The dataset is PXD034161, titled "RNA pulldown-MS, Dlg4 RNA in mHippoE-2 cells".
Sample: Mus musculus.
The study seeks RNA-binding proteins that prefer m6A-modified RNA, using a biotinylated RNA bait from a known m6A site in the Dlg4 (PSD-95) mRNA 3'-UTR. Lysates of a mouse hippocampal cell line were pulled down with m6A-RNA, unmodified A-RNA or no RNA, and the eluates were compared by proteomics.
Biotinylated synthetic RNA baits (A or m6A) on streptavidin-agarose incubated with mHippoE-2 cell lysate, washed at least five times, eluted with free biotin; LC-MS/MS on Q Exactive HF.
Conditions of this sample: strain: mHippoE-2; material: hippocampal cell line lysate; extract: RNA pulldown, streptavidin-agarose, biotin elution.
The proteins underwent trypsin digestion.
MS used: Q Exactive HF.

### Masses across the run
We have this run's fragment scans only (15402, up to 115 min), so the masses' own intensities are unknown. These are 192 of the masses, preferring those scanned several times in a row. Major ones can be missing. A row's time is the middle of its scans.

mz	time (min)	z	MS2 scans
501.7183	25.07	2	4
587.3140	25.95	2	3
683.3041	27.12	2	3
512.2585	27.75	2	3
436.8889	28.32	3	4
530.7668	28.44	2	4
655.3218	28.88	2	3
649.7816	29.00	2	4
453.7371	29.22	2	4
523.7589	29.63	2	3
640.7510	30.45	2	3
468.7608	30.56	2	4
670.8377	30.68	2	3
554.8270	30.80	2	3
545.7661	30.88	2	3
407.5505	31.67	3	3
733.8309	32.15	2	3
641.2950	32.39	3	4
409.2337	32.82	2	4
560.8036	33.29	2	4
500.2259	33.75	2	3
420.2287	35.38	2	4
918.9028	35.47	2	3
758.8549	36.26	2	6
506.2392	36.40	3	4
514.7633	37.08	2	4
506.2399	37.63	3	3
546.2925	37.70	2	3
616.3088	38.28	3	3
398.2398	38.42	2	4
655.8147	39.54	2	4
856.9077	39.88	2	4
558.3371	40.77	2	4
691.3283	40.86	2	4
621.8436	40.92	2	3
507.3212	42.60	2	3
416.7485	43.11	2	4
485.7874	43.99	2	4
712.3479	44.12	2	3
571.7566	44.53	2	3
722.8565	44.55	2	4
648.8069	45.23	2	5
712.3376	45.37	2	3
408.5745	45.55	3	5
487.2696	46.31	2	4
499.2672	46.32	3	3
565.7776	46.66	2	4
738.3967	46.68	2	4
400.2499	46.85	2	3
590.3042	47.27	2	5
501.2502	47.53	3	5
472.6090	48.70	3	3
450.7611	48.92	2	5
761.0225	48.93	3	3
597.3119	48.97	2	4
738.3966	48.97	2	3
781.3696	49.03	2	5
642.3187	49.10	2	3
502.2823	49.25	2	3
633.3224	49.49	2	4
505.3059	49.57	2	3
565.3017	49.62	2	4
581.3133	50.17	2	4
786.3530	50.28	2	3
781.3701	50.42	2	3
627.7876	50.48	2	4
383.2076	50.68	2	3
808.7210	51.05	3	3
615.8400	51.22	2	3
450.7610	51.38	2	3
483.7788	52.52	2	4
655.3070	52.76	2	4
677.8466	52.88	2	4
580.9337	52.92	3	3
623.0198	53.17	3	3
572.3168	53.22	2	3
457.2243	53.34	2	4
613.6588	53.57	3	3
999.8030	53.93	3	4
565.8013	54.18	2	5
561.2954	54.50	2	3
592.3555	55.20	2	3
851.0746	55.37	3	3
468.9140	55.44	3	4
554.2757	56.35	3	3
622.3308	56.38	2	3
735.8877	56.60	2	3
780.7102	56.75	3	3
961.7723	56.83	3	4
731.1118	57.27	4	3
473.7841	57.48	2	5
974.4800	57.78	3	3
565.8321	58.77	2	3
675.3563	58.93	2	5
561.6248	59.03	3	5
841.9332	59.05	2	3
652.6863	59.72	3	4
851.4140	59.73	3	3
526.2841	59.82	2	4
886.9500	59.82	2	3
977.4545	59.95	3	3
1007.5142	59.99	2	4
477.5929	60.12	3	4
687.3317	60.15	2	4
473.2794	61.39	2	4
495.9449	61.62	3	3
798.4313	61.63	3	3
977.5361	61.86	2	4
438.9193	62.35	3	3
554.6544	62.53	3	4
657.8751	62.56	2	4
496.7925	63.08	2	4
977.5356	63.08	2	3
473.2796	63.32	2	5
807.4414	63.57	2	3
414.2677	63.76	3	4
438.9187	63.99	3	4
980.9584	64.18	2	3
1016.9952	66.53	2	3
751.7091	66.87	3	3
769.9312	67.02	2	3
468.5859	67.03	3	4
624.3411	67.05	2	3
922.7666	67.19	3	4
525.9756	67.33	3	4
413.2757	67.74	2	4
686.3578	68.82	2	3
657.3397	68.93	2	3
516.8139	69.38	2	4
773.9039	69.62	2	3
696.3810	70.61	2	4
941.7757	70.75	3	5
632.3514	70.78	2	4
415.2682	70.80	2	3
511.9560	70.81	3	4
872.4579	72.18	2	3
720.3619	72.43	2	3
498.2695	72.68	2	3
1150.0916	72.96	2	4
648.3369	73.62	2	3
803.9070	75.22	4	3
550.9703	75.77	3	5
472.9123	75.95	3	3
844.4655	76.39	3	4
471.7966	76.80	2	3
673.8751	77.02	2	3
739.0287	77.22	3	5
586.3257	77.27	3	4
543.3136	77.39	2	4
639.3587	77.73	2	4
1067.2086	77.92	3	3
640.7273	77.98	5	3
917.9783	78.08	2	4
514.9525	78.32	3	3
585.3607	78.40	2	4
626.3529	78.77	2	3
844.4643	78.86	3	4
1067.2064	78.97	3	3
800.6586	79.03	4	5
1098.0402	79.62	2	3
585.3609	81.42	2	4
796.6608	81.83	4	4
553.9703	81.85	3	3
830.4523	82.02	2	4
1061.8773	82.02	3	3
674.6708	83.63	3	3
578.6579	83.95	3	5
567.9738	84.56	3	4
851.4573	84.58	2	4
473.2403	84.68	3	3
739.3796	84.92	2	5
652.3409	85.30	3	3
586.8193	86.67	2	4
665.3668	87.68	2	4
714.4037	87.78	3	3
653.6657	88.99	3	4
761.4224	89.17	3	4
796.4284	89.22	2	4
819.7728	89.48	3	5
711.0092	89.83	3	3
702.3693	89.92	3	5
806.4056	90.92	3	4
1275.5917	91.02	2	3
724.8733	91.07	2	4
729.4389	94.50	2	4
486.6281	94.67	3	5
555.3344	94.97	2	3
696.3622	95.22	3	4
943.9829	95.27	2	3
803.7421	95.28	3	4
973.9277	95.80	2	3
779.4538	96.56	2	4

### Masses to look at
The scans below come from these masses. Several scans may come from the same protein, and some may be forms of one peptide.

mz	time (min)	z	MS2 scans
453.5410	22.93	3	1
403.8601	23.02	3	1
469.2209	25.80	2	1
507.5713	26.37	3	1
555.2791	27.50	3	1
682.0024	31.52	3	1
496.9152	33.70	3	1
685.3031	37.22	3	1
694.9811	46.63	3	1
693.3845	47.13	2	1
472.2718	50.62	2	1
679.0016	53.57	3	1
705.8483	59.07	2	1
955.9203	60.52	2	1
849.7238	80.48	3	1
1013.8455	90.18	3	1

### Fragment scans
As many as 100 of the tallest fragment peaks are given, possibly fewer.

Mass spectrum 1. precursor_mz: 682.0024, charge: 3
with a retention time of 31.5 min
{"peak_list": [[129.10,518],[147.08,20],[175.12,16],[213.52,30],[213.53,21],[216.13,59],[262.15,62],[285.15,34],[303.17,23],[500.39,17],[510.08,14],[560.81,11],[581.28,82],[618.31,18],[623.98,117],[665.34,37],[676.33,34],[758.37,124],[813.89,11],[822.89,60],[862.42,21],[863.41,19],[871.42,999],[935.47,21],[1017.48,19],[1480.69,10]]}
Peaks accounted for: {"175.12": "y1", "262.15": "y2", "1017.48": "y9", "665.34": "y12++", "758.37": "y14++", "822.89": "y15++", "581.28": "y16+++", "935.47": "y17++", "623.98": "y17+++", "303.17": "b3", "871.42": "b9", "813.89": "y15-H2O++", "862.42": "y16-H2O++", "285.15": "b3-H2O", "147.08": "a2", "676.33": "parent-NH3+++", "216.13": "int. SK"}
Best match: SSKPEGEVGRPLGETEESR - confident

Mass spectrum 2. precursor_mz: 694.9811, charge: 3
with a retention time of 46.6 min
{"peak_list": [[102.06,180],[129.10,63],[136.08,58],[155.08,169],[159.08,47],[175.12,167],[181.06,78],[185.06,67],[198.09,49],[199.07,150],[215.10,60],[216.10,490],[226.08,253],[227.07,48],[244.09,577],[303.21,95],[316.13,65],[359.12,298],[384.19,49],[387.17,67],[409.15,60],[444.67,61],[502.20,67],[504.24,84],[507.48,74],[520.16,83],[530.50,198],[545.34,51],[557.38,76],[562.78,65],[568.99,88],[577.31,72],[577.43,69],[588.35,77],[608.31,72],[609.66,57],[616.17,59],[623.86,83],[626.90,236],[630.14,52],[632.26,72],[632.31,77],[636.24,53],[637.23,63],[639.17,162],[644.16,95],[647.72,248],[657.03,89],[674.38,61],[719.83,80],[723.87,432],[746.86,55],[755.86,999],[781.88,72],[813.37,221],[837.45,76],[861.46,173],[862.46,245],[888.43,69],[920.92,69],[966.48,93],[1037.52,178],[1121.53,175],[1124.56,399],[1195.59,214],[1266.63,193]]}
Peaks accounted for: {"175.12": "y1", "303.21": "y2", "545.34": "y4", "674.38": "y5", "837.45": "y6", "966.48": "y7", "1037.52": "y8", "1124.56": "y9", "562.78": "y9++", "1195.59": "y10", "1266.63": "y11", "755.86": "y13++", "813.37": "y14++", "244.09": "b2", "359.12": "b3", "723.87": "y13-CH4SO++", "746.86": "y13-H2O++", "226.08": "b2-H2O", "227.07": "b2-NH3", "216.10": "a2", "159.08": "int. AS", "215.10": "int. DV", "316.13": "int. PM[Oxidation]A", "387.17": "int. PM[Oxidation]AA", "102.06": "imm(E)", "136.08": "imm(Y)"}
Best match: NEDVDPM[Oxidation]AASAEYELEKR - confident

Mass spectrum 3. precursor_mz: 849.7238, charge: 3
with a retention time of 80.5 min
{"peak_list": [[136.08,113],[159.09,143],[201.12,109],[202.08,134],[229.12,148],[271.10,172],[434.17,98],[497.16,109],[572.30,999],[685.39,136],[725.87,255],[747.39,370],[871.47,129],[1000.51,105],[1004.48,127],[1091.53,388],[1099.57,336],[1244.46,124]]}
Peaks accounted for: {"747.39": "y7", "1091.53": "y10", "229.12": "b2", "1244.46": "b10", "201.12": "a2", "136.08": "imm(Y)", "159.09": "imm(W)"}
Best match: EVVFNC[Carbamidomethyl]YC[Carbamidomethyl]GDVIGWTPDSSTIK - tentative

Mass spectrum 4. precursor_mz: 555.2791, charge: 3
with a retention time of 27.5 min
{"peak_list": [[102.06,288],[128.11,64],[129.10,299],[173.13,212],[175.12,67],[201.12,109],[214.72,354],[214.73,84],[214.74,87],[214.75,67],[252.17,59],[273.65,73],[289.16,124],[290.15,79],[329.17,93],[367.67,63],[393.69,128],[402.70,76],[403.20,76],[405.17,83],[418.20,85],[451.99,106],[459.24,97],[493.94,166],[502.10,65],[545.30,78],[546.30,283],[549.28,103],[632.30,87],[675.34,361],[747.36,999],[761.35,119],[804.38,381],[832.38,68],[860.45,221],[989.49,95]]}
Peaks accounted for: {"175.12": "y1", "289.16": "y2", "418.20": "y3", "546.30": "y4", "273.65": "y4++", "675.34": "y5", "804.38": "y6", "402.70": "y6++", "459.24": "y7++", "545.30": "b5", "747.36": "b7", "860.45": "b8", "989.49": "b9", "329.17": "y5-H2O++", "393.69": "y6-H2O++", "549.28": "parent-H2O+++", "173.13": "int. LS-CO", "201.12": "int. LS", "102.06": "imm(E)", "403.20": "y6++ isotope"}
Best match: RLSSTSDIEEKENR - confident

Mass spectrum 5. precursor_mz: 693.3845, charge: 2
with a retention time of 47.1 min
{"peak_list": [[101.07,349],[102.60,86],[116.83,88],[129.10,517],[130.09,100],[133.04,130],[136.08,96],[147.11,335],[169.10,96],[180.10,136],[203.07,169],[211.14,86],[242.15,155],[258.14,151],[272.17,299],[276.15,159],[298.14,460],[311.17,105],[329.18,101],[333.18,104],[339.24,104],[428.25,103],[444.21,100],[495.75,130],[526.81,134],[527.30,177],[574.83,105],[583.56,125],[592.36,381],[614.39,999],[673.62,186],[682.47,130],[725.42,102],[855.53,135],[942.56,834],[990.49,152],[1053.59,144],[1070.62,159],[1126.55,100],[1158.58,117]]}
Peaks accounted for: {"147.11": "y1", "276.15": "y2", "614.39": "y5", "855.53": "y7", "942.56": "y8", "1070.62": "y9", "592.36": "y10++", "203.07": "b2", "444.21": "b4", "129.10": "y1-H2O", "130.09": "y1-NH3", "258.14": "y2-H2O", "725.42": "y6-NH3", "1053.59": "y9-NH3", "526.81": "y9-H2O++", "527.30": "y9-NH3++", "298.14": "b3-H2O", "211.14": "int. PL", "242.15": "int. LQ", "311.17": "int. SLQ-H2O", "329.18": "int. SLQ", "339.24": "int. PLK", "101.07": "imm(Q)"}
Best match: DSLQSLQPLKEK - confident

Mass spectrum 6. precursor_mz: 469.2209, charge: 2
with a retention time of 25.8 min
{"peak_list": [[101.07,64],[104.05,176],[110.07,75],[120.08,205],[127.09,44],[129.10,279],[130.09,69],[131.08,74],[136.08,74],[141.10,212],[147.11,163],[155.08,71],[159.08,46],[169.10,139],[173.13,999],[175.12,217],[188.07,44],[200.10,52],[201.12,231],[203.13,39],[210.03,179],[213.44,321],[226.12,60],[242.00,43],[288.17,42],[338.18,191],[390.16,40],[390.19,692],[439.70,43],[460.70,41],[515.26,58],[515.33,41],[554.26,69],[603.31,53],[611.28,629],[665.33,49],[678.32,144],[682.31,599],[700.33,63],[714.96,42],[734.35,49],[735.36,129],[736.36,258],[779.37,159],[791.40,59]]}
Peaks accounted for: {"175.12": "y1", "338.18": "y2", "554.26": "y4", "611.28": "y5", "682.31": "y6", "779.37": "y7", "390.19": "y7++", "159.08": "b2", "131.08": "a2", "460.70": "parent-NH3++", "226.12": "int. GPA", "136.08": "imm(Y)"}
Best match: TGPAGSEYR - confident

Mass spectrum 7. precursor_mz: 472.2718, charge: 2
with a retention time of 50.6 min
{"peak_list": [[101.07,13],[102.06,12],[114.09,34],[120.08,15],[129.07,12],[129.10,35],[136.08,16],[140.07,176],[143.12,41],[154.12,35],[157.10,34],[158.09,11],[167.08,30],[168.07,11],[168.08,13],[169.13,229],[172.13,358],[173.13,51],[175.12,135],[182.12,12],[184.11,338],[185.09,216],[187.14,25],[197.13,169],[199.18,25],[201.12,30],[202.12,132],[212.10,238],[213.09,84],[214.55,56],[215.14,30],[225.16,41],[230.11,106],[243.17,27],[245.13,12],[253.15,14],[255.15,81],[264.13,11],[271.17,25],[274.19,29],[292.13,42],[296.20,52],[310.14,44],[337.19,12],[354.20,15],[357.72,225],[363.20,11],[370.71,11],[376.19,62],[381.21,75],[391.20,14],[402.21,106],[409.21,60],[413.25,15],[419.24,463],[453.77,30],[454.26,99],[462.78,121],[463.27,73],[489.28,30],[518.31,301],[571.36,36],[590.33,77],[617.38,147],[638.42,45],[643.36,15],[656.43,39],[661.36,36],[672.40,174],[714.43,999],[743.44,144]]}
Peaks accounted for: {"175.12": "y1", "419.24": "y3", "518.31": "y4", "617.38": "y5", "714.43": "y6", "357.72": "y6++", "230.11": "b2", "158.09": "y1-NH3", "402.21": "y3-NH3", "212.10": "b2-H2O", "213.09": "b2-NH3", "310.14": "b3-NH3", "409.21": "b4-NH3", "101.07": "a1", "202.12": "a2", "169.13": "int. PV-CO", "197.13": "int. PV", "245.13": "int. PF", "296.20": "int. PVV", "120.08": "imm(F)"}
Best match: QTPVVPFR - confident

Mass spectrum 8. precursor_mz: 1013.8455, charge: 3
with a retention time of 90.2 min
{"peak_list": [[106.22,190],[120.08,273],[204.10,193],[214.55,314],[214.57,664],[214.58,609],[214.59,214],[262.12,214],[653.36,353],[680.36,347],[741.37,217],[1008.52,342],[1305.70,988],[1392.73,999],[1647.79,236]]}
Peaks accounted for: {"680.36": "y6", "1305.70": "y12", "653.36": "y12++", "1392.73": "y13", "262.12": "b2", "1647.79": "b16", "120.08": "imm(F)"}
Best match: FNGSTEALDKLDADAVSPTVSQLSAVFEK - tentative

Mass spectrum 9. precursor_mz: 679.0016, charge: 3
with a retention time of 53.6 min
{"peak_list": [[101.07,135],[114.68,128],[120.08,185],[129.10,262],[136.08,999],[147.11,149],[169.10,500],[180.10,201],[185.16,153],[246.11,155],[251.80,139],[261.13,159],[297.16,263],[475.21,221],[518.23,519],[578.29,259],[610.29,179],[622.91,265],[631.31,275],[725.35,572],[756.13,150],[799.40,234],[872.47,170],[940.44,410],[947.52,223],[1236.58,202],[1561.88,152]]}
Peaks accounted for: {"578.29": "y6", "725.35": "y7", "940.44": "y9", "1236.58": "y12", "261.13": "b2", "518.23": "b4", "631.31": "b5", "799.40": "b7", "610.29": "y12-NH3++", "169.10": "int. PA", "246.11": "int. SAS", "297.16": "int. PAQ", "101.07": "imm(Q)", "120.08": "imm(F)"}
Best match: IM[Oxidation]EQIPAPAQNTFSASSAR - fairly confident

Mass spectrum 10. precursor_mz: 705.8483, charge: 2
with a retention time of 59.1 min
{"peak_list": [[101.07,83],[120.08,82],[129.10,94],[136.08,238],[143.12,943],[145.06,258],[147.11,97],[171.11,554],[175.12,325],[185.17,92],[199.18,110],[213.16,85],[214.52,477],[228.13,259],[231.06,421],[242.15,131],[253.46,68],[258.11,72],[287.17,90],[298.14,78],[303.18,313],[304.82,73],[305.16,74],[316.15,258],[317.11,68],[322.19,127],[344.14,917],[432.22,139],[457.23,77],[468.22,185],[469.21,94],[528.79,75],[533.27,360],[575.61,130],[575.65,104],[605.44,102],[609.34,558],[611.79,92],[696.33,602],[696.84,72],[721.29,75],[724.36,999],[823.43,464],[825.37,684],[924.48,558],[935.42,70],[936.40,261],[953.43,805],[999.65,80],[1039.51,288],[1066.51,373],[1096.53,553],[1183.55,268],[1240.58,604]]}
Peaks accounted for: {"175.12": "y1", "322.19": "y2", "609.34": "y5", "724.36": "y6", "823.43": "y7", "924.48": "y8", "1039.51": "y9", "1096.53": "y10", "1183.55": "y11", "1240.58": "y12", "171.11": "b2", "228.13": "b3", "305.16": "y2-NH3", "611.79": "y12-H2O++", "469.21": "b6-H2O", "143.12": "a2", "696.84": "parent-H2O++", "145.06": "int. GS", "298.14": "int. DTV-H2O", "316.15": "int. DTV", "317.11": "int. GSGD", "120.08": "imm(F)"}
Best match: GLGSGDTVDSSIFR - confident
Apparently also in the isolation window: DDLLQEYTEQR, charge 2, m/z 705.33; its peaks: b2 231.06, y2 303.18, b3 344.14, y3 432.22, b4 457.23, y4 533.27, y5 696.33, y6 825.37, y7 953.43, y8 1066.51

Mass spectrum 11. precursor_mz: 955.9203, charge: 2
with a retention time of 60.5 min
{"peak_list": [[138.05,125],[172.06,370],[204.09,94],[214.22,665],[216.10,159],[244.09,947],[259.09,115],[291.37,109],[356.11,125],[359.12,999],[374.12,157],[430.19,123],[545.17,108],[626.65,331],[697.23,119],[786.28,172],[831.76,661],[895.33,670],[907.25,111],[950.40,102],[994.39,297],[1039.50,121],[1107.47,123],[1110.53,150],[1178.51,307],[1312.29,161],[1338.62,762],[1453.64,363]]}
Peaks accounted for: {"1039.50": "y9", "1110.53": "y10", "1338.62": "y12", "1453.64": "y13", "244.09": "b2", "359.12": "b3", "216.10": "a2"}
Best match: NEDVDPMAASAEYELEK - fairly confident

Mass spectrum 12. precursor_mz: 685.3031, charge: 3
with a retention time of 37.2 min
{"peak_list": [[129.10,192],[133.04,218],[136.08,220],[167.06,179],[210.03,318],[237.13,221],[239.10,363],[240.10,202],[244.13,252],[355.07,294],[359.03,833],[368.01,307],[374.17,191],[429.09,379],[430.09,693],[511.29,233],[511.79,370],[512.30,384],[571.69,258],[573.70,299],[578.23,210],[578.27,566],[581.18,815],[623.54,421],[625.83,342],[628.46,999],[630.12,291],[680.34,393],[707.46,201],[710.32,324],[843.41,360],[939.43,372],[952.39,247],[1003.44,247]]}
Peaks accounted for: {"680.34": "y6", "843.41": "y7", "1003.44": "y8", "237.13": "b2", "952.39": "b8", "939.43": "y8-CH4SO", "133.04": "imm(C(cam))", "136.08": "imm(Y)"}
Best match: VHNPC[Carbamidomethyl]TENVC[Carbamidomethyl]YSM[Oxidation]AVTR - fairly confident

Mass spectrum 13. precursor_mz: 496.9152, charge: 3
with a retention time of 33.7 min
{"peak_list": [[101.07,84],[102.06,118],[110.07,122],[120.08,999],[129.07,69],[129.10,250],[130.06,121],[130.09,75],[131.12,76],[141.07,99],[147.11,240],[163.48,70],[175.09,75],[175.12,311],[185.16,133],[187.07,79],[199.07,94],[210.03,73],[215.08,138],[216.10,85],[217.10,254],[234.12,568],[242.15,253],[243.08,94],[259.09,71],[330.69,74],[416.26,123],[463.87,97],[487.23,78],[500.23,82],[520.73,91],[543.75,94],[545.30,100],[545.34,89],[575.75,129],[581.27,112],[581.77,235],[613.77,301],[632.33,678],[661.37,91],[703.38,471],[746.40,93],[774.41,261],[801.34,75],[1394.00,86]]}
Peaks accounted for: {"175.12": "y1", "416.26": "y3", "545.30": "y4", "632.33": "y5", "703.38": "y6", "774.41": "y7", "242.15": "b2", "500.23": "b4", "101.07": "imm(Q)", "102.06": "imm(E)"}
Best match: LQEESQAASEQLR - confident

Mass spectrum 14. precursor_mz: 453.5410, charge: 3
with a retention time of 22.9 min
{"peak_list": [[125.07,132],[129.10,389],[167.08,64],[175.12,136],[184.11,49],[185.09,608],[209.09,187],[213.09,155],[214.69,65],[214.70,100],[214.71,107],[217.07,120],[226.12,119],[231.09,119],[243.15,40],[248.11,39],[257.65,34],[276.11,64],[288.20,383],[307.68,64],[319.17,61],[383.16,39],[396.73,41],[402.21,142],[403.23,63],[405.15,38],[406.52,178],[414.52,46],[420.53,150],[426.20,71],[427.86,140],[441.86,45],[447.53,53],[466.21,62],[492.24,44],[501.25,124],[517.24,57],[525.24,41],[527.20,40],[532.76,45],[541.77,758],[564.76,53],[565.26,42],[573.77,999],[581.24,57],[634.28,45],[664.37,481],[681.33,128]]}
Peaks accounted for: {"175.12": "y1", "319.17": "y3", "466.21": "y4", "581.24": "y5", "383.16": "y7++", "525.24": "y9++", "573.77": "y10++", "213.09": "b2", "402.21": "y4-CH4SO", "517.24": "y5-CH4SO", "541.77": "y10-CH4SO++", "564.76": "y10-H2O++", "565.26": "y10-NH3++", "185.09": "a2", "447.53": "parent-H2O+++", "681.33": "int. PRQPSD"}
Best match: DPPRQPSDM[Oxidation]GSR - confident

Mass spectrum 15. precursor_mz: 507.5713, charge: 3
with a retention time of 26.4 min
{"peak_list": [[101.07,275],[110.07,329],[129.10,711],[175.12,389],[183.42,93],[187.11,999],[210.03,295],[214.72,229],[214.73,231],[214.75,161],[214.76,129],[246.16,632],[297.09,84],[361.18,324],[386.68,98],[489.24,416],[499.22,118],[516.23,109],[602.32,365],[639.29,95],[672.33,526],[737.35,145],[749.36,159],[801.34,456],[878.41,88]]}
Peaks accounted for: {"175.12": "y1", "246.16": "y2", "361.18": "y3", "489.24": "y4", "602.32": "y5", "749.36": "y6", "516.23": "b4", "386.68": "b6++", "101.07": "imm(Q)"}
Best match: KEEEQQM[Oxidation]LQDAR - confident

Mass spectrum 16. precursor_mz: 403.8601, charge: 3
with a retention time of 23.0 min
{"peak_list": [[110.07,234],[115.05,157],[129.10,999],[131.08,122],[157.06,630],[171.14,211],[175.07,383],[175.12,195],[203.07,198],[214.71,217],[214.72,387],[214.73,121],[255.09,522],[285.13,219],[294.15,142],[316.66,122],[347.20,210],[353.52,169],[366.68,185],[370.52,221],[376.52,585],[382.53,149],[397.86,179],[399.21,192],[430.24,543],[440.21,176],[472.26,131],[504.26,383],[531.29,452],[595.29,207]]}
Peaks accounted for: {"175.12": "y1", "347.20": "y3", "595.29": "y5", "366.68": "y6++", "440.21": "y7++", "504.26": "y8++", "203.07": "b2", "430.24": "y4-CH4SO", "531.29": "y5-CH4SO", "472.26": "y8-CH4SO++", "175.07": "a2", "382.53": "parent-CH4SO+++", "397.86": "parent-H2O+++", "110.07": "imm(H)"}
Best match: SDKFHTM[Oxidation]ATR - confident

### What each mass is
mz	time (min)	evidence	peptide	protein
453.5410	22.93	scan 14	DPPRQPSDM[Oxidation]GSR	Sipa1l3
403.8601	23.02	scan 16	SDKFHTM[Oxidation]ATR	Sipa1l3
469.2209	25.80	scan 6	TGPAGSEYR	Plrg1
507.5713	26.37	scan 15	KEEEQQM[Oxidation]LQDAR	Ppp1r12b
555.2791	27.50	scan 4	RLSSTSDIEEKENR	Ppp1r12b
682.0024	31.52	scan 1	SSKPEGEVGRPLGETEESR	Sipa1l3
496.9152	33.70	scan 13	LQEESQAASEQLR	Sipa1l3
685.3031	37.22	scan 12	VHNPC[Carbamidomethyl]TENVC[Carbamidomethyl]YSM[Oxidation]AVTR	Sipa1l3
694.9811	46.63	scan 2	NEDVDPM[Oxidation]AASAEYELEKR	Ppp1r9b
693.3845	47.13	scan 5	DSLQSLQPLKEK	Sipa1l3
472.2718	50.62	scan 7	QTPVVPFR	Sipa1l3
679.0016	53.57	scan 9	IM[Oxidation]EQIPAPAQNTFSASSAR	Ppp1r12b
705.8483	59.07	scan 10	GLGSGDTVDSSIFR	Sipa1l3
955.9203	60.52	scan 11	NEDVDPMAASAEYELEK	Ppp1r9b
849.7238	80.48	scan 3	EVVFNC[Carbamidomethyl]YC[Carbamidomethyl]GDVIGWTPDSSTIK (uncertain)	Sipa1l3, if the peptide is right
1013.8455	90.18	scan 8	FNGSTEALDKLDADAVSPTVSQLSAVFEK (uncertain)	Ppp1r9b, if the peptide is right

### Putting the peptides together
- Scans 1, 5, 7, 10, 12, 13, 14 and 16: 8 peptides of Signal-induced proliferation-associated 1-like protein 3 (Sipa1l3, G3X9J0). These scans cover residues 262-273, 283-296, 300-318, 747-763, 804-813, 1110-1117, 1391-1402 and 1751-1763 of its 1776 residues. Scan 3 may belong here too.
- Scans 2 and 11: 2 peptides of Neurabin-2 (Ppp1r9b, Q6R891). These scans cover residues 471-488 of its 817 residues. Scan 8 may belong here too.
- Scans 4, 9 and 15: 3 peptides of Protein phosphatase 1 regulatory subunit 12B (Ppp1r12b, Q8BG95). These scans cover residues 189-200, 399-417 and 500-513 of its 976 residues.